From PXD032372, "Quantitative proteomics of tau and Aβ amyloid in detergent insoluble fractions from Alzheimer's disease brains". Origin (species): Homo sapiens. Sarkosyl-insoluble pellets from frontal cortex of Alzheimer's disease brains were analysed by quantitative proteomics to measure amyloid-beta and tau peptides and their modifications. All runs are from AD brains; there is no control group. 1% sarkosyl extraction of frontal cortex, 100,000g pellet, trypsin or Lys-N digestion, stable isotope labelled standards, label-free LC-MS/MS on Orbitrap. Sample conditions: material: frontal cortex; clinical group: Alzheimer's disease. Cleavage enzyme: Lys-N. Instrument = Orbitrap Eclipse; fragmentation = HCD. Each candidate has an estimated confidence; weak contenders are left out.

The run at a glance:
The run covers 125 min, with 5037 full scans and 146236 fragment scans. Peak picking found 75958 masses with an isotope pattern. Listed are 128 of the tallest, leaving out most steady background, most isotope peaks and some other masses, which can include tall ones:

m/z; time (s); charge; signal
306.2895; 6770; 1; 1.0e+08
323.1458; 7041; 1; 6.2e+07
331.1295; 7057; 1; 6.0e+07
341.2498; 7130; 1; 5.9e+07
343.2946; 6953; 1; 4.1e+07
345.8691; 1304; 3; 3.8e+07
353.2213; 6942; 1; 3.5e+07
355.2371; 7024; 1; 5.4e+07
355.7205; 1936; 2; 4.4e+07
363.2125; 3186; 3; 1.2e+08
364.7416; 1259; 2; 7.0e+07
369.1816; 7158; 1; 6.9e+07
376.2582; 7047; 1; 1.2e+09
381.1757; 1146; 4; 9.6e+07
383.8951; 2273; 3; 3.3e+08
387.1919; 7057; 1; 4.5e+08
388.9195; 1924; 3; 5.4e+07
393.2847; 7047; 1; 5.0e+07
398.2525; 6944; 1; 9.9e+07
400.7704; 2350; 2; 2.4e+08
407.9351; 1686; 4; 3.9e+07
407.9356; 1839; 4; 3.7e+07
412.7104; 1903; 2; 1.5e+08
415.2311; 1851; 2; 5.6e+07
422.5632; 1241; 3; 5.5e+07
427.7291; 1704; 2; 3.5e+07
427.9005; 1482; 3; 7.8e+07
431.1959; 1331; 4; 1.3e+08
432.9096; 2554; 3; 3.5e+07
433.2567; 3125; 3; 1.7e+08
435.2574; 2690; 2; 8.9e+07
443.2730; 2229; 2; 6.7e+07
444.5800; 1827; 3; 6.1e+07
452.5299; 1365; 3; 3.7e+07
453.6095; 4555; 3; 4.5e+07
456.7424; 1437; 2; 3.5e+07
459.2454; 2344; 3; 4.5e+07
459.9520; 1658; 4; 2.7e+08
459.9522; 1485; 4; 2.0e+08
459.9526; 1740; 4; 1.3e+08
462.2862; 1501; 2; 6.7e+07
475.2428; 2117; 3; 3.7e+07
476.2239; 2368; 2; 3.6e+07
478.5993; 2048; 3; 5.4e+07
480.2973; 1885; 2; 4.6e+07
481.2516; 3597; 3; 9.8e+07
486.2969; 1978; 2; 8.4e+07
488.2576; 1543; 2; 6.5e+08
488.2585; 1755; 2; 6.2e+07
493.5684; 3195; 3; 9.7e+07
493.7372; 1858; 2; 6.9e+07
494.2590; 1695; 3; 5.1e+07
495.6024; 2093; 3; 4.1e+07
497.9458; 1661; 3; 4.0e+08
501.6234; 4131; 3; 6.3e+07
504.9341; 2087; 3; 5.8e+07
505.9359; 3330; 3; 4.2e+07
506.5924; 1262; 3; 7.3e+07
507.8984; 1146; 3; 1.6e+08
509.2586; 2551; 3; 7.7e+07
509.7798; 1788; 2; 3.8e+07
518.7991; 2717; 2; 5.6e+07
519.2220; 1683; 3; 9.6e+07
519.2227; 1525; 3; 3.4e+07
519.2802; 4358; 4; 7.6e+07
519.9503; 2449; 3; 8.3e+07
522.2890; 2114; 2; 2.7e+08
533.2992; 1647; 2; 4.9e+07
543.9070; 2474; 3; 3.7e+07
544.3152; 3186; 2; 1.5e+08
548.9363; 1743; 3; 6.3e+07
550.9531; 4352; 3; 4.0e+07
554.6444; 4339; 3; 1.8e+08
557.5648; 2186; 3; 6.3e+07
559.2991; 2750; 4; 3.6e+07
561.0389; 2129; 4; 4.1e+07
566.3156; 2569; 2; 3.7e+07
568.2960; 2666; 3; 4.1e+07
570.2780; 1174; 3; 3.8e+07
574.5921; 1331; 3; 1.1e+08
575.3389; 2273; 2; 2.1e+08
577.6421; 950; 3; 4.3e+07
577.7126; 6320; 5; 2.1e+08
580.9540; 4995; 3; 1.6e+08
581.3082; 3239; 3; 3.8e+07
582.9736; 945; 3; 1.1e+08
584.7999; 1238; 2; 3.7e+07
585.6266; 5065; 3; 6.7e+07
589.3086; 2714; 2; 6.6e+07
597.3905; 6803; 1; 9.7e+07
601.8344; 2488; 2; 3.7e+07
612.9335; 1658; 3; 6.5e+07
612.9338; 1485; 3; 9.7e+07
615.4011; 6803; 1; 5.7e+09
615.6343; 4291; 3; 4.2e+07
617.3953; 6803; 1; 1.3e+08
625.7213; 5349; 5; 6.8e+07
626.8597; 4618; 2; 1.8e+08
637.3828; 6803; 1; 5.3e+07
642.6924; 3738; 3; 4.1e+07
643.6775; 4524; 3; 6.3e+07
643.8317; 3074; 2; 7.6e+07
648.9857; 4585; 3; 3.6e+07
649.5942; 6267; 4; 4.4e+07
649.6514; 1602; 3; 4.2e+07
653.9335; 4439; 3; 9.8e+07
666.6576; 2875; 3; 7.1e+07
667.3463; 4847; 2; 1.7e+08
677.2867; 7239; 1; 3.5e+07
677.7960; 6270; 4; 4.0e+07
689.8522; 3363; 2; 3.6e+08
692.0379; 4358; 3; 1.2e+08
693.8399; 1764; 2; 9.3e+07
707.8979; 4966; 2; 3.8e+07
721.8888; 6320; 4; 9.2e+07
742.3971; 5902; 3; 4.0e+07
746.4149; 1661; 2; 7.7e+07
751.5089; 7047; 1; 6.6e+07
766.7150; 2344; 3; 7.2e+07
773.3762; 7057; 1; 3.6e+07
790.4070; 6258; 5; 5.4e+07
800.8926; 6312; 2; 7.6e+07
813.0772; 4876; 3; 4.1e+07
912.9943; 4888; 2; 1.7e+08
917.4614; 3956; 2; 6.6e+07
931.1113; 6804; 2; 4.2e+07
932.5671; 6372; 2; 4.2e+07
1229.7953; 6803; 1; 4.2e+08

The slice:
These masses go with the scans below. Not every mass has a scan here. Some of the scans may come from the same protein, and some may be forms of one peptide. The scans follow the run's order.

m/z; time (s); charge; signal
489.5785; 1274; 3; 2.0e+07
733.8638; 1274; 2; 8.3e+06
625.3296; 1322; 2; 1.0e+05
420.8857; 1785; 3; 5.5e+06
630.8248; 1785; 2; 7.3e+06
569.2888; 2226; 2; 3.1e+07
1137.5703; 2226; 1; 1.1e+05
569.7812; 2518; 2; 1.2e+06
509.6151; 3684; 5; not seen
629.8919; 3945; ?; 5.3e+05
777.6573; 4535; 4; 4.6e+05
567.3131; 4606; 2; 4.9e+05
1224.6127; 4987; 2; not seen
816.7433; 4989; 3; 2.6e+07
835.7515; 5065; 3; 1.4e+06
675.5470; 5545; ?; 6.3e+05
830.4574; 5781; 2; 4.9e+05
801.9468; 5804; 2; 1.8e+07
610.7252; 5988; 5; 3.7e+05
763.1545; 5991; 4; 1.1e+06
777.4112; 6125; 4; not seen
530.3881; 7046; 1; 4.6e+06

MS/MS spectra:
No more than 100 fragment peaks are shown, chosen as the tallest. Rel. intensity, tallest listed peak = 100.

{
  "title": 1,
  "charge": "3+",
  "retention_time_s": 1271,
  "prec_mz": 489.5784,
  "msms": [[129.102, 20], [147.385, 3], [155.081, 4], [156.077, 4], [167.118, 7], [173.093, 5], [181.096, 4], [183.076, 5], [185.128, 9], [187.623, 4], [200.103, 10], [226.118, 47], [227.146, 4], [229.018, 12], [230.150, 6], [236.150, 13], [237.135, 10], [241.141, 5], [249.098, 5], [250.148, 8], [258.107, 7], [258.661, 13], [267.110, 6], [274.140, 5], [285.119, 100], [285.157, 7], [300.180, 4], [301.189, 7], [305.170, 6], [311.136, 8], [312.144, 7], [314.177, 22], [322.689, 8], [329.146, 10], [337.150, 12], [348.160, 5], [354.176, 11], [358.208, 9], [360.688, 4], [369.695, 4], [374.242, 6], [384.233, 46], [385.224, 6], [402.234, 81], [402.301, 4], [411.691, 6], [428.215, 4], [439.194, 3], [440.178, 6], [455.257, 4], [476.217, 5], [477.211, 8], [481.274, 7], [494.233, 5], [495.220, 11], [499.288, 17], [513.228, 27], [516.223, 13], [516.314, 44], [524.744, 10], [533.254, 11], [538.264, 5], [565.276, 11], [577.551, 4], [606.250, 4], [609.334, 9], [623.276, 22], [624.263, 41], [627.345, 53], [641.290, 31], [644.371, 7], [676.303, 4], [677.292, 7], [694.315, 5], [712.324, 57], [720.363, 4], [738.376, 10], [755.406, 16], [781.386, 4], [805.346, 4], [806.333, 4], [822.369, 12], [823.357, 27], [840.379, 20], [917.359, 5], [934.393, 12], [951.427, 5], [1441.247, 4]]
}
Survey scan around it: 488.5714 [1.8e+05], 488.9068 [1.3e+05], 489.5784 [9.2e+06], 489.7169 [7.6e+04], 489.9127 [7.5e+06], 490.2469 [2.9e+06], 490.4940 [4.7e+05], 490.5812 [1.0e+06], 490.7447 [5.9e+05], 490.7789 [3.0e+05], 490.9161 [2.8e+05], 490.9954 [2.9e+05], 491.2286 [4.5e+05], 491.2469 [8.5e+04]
Best candidate: KTATPQQAQEVHE
Posterior probability: 99%
Protein: Triosephosphate isomerase (TPI1, P60174)
Peak identities: TA-H2O internal (155.08), TA internal (173.09), QA internal (200.10), PQ internal (226.12), b2 (230.15), VH internal (237.14), b5-H2O^2 (241.14), b5^2 (250.15), QE internal (258.11), y2-H2O (267.11), TAT internal (274.14), y2 (285.12), b3 (301.19), b6-H2O^2 (305.17), AQE-H2O internal (311.14), y5-H2O^2 (312.14), b6^2 (314.18), AQE internal (329.15), PQQ internal (354.18), b7-NH3^2 (369.70), a4 (374.24), b4 (402.23), y7-H2O^2 (411.69), AQEV internal (428.22), y8-NH3^2 (476.22), b5-H2O (481.27), QEVH internal (494.23), y4-H2O (495.22), b5 (499.29), y4 (513.23), y9-NH3^2 (524.74), y9^2 (533.25), b6-H2O (609.33), y5-H2O (623.28), y5-NH3 (624.26), b6 (627.35), y5 (641.29), y6-H2O (694.32), y6 (712.32), b7-NH3 (738.38), b7 (755.41), y7-H2O (822.37), y7-NH3 (823.36), y7 (840.38), y8-NH3 (951.43)

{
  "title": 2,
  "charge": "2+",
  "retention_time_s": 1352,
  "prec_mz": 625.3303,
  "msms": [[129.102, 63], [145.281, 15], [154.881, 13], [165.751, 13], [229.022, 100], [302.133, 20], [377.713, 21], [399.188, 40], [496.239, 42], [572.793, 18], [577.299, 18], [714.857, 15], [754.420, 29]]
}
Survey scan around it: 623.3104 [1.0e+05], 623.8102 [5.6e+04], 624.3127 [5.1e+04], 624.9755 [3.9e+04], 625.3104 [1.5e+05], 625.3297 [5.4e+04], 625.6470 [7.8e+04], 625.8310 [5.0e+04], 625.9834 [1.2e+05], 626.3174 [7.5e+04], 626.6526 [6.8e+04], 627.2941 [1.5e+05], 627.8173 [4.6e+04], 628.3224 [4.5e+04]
Best candidate: KIQQQQPPPGE
Posterior probability: 90%
Protein: Valine--tRNA ligase (VARS1, P26640)
Peak identities: y3 (302.13), b6^2 (377.71), y4 (399.19), y5 (496.24), b6 (754.42)

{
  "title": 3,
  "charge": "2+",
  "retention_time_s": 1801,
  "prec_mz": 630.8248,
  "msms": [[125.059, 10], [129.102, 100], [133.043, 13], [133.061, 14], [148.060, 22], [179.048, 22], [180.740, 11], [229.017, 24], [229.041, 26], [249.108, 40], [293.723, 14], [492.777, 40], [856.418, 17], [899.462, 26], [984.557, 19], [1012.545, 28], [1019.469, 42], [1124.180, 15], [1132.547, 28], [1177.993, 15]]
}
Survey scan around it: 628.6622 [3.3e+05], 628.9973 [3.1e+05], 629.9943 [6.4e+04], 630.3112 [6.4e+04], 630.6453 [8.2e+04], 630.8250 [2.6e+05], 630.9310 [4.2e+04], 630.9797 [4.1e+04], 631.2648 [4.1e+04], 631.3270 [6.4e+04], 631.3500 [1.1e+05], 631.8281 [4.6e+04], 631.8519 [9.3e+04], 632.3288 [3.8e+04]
Best candidate: KLDEREAGITE
Posterior probability: 99%
Protein: Triosephosphate isomerase (TPI1, P60174)
Peak identities: y1 (148.06), y2 (249.11), b8 (899.46), b9 (1012.55), y9 (1019.47), y10 (1132.55)

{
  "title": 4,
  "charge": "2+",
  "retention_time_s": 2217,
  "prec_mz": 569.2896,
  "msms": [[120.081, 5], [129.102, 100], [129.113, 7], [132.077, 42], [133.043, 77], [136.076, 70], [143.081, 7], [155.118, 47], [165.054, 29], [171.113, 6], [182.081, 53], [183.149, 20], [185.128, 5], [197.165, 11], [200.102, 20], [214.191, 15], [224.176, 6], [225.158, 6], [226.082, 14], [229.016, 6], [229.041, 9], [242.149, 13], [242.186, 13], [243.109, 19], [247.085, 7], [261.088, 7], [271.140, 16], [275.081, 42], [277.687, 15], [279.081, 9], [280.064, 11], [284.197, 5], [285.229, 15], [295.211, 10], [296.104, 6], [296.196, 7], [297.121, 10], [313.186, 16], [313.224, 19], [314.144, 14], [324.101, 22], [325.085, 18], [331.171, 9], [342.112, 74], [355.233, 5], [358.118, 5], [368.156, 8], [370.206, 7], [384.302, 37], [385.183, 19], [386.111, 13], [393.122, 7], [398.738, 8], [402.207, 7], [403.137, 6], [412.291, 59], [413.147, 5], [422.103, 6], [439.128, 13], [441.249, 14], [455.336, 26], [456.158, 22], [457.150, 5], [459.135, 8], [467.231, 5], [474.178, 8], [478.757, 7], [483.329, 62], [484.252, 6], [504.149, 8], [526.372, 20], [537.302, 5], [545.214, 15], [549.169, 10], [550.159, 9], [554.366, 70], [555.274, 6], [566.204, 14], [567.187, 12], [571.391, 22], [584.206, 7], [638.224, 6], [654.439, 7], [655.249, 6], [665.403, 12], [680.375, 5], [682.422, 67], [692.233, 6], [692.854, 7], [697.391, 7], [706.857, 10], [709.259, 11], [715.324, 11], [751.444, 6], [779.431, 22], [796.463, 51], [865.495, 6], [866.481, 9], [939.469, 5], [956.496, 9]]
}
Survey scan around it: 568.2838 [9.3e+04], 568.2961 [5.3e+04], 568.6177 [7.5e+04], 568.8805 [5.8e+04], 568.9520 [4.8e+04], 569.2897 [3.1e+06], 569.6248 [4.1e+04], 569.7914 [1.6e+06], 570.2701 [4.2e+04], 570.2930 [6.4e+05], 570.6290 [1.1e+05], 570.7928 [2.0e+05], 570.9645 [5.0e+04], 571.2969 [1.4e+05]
Best candidate: KIAVAAQNC[Carbamidomethyl]Y
Posterior probability: 99%
Protein: Triosephosphate isomerase (TPI1, P60174)
Peak identities: immonium C(cam) (133.04), immonium Y (136.08), AA internal (143.08), AV internal (171.11), y1 (182.08), IA internal (185.13), AQ internal (200.10), a2 (214.19), b2-H2O (224.18), b2-NH3 (225.16), AVA internal (242.15), b2 (242.19), QN internal (243.11), NC[Carbamidomethyl]-CO internal (247.09), AAQ internal (271.14), NC[Carbamidomethyl] internal (275.08), b6^2 (277.69), IAV internal (284.20), a3 (285.23), b3-H2O (295.21), b3-NH3 (296.20), AVAA internal (313.19), b3 (313.22), AQN internal (314.14), y2-H2O (324.10), y2 (342.11), IAVA internal (355.23), VAAQ internal (370.21), AAQN internal (385.18), b8^2 (398.74), QNC[Carbamidomethyl] internal (403.14), b4 (412.29), y3-NH3 (439.13), a5 (455.34), y3 (456.16), AQNC[Carbamidomethyl] internal (474.18), b9^2 (478.76), b5 (483.33), a6 (526.37), b6 (554.37), y4-H2O (566.20), y4-NH3 (567.19), y4 (584.21), y5-NH3 (638.22), y5 (655.25), b7-NH3 (665.40), b7 (682.42), y6-NH3 (709.26), b8-NH3 (779.43), b8 (796.46), b9-NH3 (939.47), b9 (956.50)

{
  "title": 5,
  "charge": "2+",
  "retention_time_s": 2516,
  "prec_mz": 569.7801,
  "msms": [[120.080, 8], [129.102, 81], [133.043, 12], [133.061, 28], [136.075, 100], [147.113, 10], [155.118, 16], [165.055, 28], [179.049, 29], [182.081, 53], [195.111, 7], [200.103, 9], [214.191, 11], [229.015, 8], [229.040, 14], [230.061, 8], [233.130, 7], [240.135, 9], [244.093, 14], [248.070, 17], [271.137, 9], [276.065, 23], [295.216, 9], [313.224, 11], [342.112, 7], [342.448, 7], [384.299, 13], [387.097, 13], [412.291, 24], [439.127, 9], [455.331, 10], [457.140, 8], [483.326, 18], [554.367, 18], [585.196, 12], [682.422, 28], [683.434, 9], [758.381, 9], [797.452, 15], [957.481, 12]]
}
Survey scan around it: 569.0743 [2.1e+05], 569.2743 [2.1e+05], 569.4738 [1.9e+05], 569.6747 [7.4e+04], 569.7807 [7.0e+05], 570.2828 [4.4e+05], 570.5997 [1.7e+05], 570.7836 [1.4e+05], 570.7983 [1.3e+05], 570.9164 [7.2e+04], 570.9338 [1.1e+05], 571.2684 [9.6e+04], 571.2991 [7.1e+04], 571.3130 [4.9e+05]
Relative to scan 4, this peptide measures about 0.98 Da heavier. The peaks in common include scan 4's b3, b4, b5, b6, b7, y1 and y2. Moved by the same mass: scan 4's b8 to 797.45, b9 to 957.48, y3 to 457.14, y4 to 585.20.
Best candidate: KIAVAAQN[Deamidated]C[Carbamidomethyl]Y
Posterior probability: 99%
Protein: Triosephosphate isomerase (TPI1, P60174)
Peak identities: immonium C(cam) (133.04), immonium Y (136.08), y1 (182.08), AQ internal (200.10), a2 (214.19), QN[Deamidated] internal (244.09), N[Deamidated]C[Carbamidomethyl]-CO internal (248.07), N[Deamidated]C[Carbamidomethyl] internal (276.07), b3-H2O (295.22), b3 (313.22), y2 (342.11), a4 (384.30), b4 (412.29), y3-H2O (439.13), a5 (455.33), y3 (457.14), b5 (483.33), b6 (554.37), y4 (585.20), b7 (682.42), b8 (797.45), b9 (957.48)

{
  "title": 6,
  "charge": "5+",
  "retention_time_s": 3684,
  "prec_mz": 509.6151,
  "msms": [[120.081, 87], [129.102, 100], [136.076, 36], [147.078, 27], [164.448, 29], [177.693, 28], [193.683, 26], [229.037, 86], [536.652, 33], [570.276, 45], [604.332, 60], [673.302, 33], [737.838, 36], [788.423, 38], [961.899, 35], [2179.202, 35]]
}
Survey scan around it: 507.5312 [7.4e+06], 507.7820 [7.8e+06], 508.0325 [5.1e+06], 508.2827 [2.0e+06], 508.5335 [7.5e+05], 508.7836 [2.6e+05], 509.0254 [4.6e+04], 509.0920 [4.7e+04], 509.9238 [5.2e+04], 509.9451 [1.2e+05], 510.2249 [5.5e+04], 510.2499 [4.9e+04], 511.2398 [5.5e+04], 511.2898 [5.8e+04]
Best candidate: unassigned

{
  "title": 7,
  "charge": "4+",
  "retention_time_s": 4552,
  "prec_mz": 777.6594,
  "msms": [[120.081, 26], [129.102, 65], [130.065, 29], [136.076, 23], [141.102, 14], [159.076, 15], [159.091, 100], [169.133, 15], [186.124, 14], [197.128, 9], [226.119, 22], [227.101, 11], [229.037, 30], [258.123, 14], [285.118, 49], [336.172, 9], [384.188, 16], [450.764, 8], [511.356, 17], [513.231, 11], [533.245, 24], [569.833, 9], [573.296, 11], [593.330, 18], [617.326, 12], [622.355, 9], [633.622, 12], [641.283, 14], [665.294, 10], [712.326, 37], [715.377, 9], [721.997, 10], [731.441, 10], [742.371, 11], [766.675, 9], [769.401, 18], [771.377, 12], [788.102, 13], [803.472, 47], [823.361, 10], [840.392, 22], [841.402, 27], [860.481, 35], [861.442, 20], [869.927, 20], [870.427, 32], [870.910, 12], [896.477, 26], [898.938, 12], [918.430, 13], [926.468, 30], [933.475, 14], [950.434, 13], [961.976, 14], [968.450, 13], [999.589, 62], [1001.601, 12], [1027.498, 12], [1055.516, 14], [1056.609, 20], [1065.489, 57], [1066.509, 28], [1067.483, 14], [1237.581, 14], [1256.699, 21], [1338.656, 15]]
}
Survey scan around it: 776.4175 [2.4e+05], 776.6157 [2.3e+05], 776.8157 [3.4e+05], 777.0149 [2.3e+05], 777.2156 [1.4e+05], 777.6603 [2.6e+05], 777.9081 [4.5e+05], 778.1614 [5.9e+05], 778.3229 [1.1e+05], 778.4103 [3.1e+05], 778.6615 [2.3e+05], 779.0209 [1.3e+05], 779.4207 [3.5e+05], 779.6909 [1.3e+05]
Compared with scan 1, the neutral mass is about 1640.90 Da heavier. The peaks in common include that scan's y2, y4, y5, y6, y7 and y9^2.
Best candidate: KVVLAYEPVWAIGTGK[Carbamidomethyl]TATPQQAQEVHE
Posterior probability: 70%
Protein: Triosephosphate isomerase (TPI1, P60174), if the peptide is right
Peak identities: immonium Y (136.08), GT internal (159.08), immonium W (159.09), PV-CO internal (169.13), PV internal (197.13), PQ internal (226.12), EP internal (227.10), WA internal (258.12), y2 (285.12), y3 (384.19), b8^2 (450.76), b5 (511.36), y4 (513.23), y9^2 (533.25), b10^2 (593.33), y5 (641.28), y6 (712.33), b7 (803.47), y7-NH3 (823.36), y7 (840.39), y15^2 (841.40), y16^2 (869.93), y16^2 isotope (870.43), y17^2 (926.47), y8-H2O (950.43), y18^2 (961.98), y8 (968.45), b9 (999.59), y9 (1065.49), y11 (1237.58), b11 (1256.70)

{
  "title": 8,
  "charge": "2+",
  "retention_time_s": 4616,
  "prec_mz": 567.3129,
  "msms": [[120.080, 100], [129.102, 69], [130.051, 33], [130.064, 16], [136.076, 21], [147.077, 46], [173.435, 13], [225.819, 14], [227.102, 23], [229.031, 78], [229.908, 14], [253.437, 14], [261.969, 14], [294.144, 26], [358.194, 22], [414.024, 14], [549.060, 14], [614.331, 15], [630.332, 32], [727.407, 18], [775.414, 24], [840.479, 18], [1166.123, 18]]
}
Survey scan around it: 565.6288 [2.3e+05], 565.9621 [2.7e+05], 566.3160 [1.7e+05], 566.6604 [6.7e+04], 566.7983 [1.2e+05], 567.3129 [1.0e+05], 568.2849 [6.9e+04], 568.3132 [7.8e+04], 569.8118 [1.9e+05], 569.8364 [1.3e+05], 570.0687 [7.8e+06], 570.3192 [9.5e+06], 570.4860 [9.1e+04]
Best candidate: KVDEAIALFQ
Posterior probability: 90%
Protein: Valine--tRNA ligase (VARS1, P26640)
Peak identities: immonium F (120.08), y1-NH3 (130.05), y1 (147.08), y2 (294.14), b7 (727.41), b8 (840.48)

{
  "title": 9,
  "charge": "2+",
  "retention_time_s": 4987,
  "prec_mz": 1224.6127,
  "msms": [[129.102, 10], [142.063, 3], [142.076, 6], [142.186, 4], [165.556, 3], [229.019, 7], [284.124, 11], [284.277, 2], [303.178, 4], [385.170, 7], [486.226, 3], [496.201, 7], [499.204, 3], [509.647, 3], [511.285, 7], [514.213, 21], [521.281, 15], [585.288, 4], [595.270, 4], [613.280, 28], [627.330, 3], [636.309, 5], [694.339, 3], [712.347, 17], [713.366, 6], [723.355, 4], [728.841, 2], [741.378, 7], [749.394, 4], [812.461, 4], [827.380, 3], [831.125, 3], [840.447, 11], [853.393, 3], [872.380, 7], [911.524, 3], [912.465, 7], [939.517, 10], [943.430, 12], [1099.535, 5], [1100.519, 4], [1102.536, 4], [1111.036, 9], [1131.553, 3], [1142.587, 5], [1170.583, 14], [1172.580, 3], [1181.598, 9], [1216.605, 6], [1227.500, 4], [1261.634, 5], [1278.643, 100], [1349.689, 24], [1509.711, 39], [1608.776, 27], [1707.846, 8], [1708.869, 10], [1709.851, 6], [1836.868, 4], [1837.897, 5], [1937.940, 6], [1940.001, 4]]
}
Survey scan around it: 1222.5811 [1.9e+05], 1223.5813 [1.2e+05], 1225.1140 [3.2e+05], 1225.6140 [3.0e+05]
Best candidate: KVPADTEVVC[Carbamidomethyl]APPTAYIDFARQ
Posterior probability: 99%
Protein: Triosephosphate isomerase (TPI1, P60174)
Peak identities: PAD internal (284.12), y2 (303.18), PADT internal (385.17), b5 (511.29), PADTE internal (514.21), y4 (521.28), PADTEV internal (613.28), y5 (636.31), b7-H2O (723.36), b7 (741.38), y6 (749.39), b8 (840.45), a9 (911.52), y7 (912.47), b9 (939.52), b10 (1099.54), y20-NH3^2 (1102.54), y20^2 (1111.04), b21-H2O^2 (1142.59), b11 (1170.58), y10 (1181.60), y11-NH3 (1261.63), y11 (1278.64), y12 (1349.69), y13 (1509.71), y14 (1608.78), y15 (1707.85), y16 (1836.87), y17 (1937.94)

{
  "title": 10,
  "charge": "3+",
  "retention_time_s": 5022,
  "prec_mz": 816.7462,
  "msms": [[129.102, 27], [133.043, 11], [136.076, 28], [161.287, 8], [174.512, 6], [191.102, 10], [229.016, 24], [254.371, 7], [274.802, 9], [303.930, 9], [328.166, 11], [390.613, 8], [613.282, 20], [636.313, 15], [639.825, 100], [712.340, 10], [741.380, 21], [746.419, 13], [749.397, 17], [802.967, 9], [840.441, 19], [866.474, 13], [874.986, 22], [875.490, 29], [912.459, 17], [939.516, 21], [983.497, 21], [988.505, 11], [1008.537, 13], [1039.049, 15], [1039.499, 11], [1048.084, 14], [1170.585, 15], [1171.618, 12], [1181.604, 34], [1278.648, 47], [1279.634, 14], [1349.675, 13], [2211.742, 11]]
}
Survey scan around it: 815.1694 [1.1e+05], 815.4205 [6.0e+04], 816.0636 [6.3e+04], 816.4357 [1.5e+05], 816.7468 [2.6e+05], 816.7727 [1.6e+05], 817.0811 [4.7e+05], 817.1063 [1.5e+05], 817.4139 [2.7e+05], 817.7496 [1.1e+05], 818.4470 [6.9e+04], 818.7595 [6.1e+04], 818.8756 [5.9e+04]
Same neutral mass as scan 9, in a different charge state. Shared peaks include scan 9's b9, b11, y5, y6, y7, y10, y11 and y12.
Best candidate: KVPADTEVVC[Carbamidomethyl]APPTAYIDFARQ
Posterior probability: 90%
Protein: Triosephosphate isomerase (TPI1, P60174)
Peak identities: immonium C(cam) (133.04), immonium Y (136.08), PADTEV internal (613.28), y5 (636.31), y11^2 (639.83), b7 (741.38), y6 (749.40), b8 (840.44), y7 (912.46), b9 (939.52), y8 (983.50), b11 (1170.59), y10 (1181.60), y11 (1278.65), y12 (1349.68)

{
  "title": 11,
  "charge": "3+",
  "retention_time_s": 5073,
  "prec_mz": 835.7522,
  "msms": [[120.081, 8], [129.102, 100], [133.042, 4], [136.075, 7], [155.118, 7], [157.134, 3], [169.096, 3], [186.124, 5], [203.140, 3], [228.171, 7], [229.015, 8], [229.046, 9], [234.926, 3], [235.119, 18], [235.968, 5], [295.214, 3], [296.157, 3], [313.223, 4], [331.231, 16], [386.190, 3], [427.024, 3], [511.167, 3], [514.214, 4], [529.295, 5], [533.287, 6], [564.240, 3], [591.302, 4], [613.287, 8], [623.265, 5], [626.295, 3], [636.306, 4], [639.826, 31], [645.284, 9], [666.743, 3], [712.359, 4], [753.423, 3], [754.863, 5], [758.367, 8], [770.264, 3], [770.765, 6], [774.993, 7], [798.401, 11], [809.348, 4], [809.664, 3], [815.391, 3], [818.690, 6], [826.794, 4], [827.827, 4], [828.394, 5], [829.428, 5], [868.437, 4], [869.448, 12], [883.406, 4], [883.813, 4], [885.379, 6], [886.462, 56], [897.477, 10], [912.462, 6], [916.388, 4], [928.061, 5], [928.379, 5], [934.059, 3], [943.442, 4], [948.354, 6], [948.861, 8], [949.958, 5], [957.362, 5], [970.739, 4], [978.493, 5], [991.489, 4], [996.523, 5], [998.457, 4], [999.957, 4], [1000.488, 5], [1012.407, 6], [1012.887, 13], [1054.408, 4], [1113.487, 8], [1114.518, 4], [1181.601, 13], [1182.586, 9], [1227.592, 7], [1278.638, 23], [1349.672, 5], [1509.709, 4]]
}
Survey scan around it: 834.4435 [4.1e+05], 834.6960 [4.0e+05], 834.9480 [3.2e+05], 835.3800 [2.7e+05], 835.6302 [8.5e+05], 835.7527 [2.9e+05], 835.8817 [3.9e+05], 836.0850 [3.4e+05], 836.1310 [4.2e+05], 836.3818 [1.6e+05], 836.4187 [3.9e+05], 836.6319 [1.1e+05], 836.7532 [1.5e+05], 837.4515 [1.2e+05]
Best candidate: KVPAD[Carbamidomethyl]TEVVC[Carbamidomethyl]APPTAYIDFARQ
Posterior probability: 15%
Not ruled out: KVPADTE[Carbamidomethyl]VVC[Carbamidomethyl]APPTAYIDFARQ (confidence 15%)
The site of the modification is ambiguous.
Protein: Triosephosphate isomerase (TPI1, P60174), if the peptide is right
Peak identities under the best match: immonium F (120.08), immonium C(cam) (133.04), immonium Y (136.08), b2 (228.17), y10^2 (591.30), y5 (636.31), y11^2 (639.83), b7 (798.40), b8 (897.48), y7 (912.46), b9 (996.52), y10 (1181.60), b11 (1227.59), y11 (1278.64), y12 (1349.67), y13 (1509.71)

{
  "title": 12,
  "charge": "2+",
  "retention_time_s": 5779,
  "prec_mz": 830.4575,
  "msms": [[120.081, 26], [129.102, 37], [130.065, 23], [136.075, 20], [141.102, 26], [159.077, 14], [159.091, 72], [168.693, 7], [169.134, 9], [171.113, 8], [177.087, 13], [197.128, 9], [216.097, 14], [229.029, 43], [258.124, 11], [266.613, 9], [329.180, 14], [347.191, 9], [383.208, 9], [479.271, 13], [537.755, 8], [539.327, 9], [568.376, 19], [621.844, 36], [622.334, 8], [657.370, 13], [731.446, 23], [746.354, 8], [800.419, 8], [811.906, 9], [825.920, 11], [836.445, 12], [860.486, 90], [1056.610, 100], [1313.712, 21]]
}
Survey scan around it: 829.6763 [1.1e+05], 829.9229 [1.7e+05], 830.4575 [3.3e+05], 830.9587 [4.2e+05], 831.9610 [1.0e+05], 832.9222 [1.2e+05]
Best candidate: no reliable match

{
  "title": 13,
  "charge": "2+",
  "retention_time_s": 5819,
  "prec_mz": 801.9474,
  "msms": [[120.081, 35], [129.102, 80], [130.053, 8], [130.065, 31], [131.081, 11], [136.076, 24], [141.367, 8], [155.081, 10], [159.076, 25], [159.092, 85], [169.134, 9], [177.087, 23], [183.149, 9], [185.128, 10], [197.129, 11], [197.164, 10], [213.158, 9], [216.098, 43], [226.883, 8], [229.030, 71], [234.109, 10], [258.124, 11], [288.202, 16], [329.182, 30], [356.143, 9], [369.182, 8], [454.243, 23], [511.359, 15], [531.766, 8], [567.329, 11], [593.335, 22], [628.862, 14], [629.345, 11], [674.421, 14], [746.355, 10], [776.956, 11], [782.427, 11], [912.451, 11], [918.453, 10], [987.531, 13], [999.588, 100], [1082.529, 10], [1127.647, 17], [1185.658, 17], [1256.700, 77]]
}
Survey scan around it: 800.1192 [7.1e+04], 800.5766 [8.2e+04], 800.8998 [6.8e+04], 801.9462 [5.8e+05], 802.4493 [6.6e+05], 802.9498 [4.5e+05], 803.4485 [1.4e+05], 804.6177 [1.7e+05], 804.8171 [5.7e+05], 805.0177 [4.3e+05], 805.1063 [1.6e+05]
Best candidate: KVVLAYEPVWAIGTG
Posterior probability: 99%
Protein: Triosephosphate isomerase (TPI1, P60174)
Peak identities: immonium Y (136.08), y2-H2O (159.08), immonium W (159.09), PV-CO internal (169.13), y2 (177.09), LA internal (185.13), PV internal (197.13), VL internal (213.16), y3-H2O (216.10), y3 (234.11), WA internal (258.12), y4-H2O (329.18), PVWA internal (454.24), b5 (511.36), PVWAI internal (567.33), b10^2 (593.34), b11^2 (628.86), b6 (674.42), y8-H2O (782.43), b9 (999.59), b10 (1185.66), b11 (1256.70)

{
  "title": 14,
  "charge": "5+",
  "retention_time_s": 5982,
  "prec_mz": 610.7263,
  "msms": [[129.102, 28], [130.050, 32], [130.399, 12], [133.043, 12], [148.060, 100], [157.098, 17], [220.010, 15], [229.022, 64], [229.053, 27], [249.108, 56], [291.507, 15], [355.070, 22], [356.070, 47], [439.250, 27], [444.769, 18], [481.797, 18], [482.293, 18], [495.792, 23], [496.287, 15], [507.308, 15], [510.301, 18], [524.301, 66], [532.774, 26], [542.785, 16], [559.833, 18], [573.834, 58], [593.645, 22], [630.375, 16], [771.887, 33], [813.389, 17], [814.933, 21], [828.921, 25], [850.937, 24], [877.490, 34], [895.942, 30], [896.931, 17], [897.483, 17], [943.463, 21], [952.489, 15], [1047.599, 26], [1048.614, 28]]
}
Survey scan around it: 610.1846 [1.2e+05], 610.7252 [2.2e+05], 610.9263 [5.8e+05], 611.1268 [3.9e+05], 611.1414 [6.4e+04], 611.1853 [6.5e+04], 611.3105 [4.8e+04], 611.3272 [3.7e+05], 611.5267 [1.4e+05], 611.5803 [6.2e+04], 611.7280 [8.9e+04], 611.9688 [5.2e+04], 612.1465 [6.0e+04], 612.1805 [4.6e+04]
Best candidate: KVAHALAEGLGVIAC[Carbamidomethyl]IGEKLDEREAGITE
Posterior probability: 90%
Protein: Triosephosphate isomerase (TPI1, P60174)
Peak identities: GV-CO internal (129.10), y1-H2O (130.05), immonium C(cam) (133.04), y1 (148.06), GV internal (157.10), y2 (249.11), b9^2 (439.25), b10^2 (495.79), b5 (507.31), b11^2 (524.30), b12^2 (573.83), b13^2 (630.38), y14-NH3^2 (771.89), b9 (877.49), y16^2 (895.94), y17-H2O^2 (943.46), y17^2 (952.49), b11 (1047.60)

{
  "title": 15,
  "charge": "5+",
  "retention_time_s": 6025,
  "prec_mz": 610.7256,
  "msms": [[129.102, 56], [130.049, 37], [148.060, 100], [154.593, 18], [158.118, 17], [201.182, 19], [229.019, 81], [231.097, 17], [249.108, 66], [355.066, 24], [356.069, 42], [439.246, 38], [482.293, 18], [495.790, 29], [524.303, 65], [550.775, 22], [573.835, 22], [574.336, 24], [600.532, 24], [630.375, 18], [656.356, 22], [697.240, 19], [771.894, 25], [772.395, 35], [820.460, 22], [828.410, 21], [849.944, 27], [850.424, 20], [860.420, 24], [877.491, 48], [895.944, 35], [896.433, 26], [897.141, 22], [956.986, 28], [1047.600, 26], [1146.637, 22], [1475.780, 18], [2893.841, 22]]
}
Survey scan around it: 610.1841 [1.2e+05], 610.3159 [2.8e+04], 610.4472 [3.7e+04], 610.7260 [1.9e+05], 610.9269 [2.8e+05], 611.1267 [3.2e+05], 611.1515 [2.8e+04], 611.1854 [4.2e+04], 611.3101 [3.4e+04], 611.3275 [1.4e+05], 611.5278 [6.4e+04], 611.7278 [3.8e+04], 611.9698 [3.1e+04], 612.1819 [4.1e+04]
Same precursor as scan 14. Shared peaks include that scan's b10^2, b11, b11^2, b12^2, b13^2, y1, y2 and y16^2.
Best candidate: KVAHALAEGLGVIAC[Carbamidomethyl]IGEKLDEREAGITE
Posterior probability: 90%
Protein: Triosephosphate isomerase (TPI1, P60174)
Peak identities: y1-H2O (130.05), y1 (148.06), y2-H2O (231.10), y2 (249.11), b9^2 (439.25), b10^2 (495.79), b11^2 (524.30), b12^2 (573.84), b12^2 isotope (574.34), b13^2 (630.38), y14-NH3^2 (771.89), y14-NH3^2 isotope (772.40), b8 (820.46), y15^2 (860.42), b9 (877.49), y16^2 (895.94), b11 (1047.60)

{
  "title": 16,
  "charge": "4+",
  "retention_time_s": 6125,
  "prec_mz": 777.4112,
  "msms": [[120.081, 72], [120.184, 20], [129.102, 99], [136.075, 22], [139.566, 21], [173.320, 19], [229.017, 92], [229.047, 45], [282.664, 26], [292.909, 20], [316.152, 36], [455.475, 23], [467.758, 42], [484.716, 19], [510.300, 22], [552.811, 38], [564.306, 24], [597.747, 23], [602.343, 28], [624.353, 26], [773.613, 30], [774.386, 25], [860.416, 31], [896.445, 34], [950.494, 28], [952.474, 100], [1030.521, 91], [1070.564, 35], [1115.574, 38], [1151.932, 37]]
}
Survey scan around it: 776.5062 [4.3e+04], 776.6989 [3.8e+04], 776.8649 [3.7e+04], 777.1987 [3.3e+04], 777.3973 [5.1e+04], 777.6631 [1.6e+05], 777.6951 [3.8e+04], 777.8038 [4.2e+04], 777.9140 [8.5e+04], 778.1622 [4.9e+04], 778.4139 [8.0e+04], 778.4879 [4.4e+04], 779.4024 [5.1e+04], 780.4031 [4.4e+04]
Best candidate: KVAH[Carbamidomethyl]ALAEGLGVIAC[Carbamidomethyl]IGEKLDEREAGITE
Posterior probability: 30%
Not ruled out: KVAHALAE[Carbamidomethyl]GLGVIAC[Carbamidomethyl]IGEKLDEREAGITE (confidence 5%)
The site of the modification is ambiguous.
Protein: Triosephosphate isomerase (TPI1, P60174), if the peptide is right
Peak identities under the best match: b5^2 (282.66), b9^2 (467.76), b11^2 (552.81), b12^2 (602.34), y15^2 (860.42), y17^2 (952.47), y19^2 (1030.52), y21^2 (1115.57)

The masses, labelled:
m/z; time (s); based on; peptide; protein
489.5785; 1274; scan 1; KTATPQQAQEVHE; TPI1
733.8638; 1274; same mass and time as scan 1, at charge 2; KTATPQQAQEVHE; TPI1
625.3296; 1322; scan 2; KIQQQQPPPGE; VARS1
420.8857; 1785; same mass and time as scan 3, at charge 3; KLDEREAGITE; TPI1
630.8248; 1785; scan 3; KLDEREAGITE; TPI1
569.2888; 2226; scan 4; KIAVAAQNC[Carbamidomethyl]Y; TPI1
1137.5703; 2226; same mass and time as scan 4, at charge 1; KIAVAAQNC[Carbamidomethyl]Y; TPI1
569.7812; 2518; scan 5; KIAVAAQN[Deamidated]C[Carbamidomethyl]Y; TPI1
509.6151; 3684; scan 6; no label; -
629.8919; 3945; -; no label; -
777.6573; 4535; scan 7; KVVLAYEPVWAIGTGK[Carbamidomethyl]TATPQQAQEVHE (uncertain); TPI1, if the peptide is right
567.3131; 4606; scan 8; KVDEAIALFQ; VARS1
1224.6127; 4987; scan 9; KVPADTEVVC[Carbamidomethyl]APPTAYIDFARQ; TPI1
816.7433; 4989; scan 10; KVPADTEVVC[Carbamidomethyl]APPTAYIDFARQ; TPI1
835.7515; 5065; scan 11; KVPAD[Carbamidomethyl]TEVVC[Carbamidomethyl]APPTAYIDFARQ (only a guess); TPI1, if the peptide is right
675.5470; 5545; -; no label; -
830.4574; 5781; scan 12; no label; -
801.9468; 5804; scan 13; KVVLAYEPVWAIGTG; TPI1
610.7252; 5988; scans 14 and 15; KVAHALAEGLGVIAC[Carbamidomethyl]IGEKLDEREAGITE; TPI1
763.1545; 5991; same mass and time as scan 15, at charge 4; KVAHALAEGLGVIAC[Carbamidomethyl]IGEKLDEREAGITE; TPI1
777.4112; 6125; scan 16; KVAH[Carbamidomethyl]ALAEGLGVIAC[Carbamidomethyl]IGEKLDEREAGITE (only a guess); TPI1, if the peptide is right
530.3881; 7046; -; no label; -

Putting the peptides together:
- Scans 1, 3, 4, 5, 9, 10, 13, 14 and 15: 6 peptides of Triosephosphate isomerase (TPI1, P60174). These scans cover residues 33-54, 59-68, 113-141 and 160-187 of its 249 residues. Scans 7, 11 and 16 may belong here too.
- Scans 2 and 8: 2 peptides of Valine--tRNA ligase (VARS1, P26640). These scans cover residues 252-262 and 1252-1261 of its 1264 residues.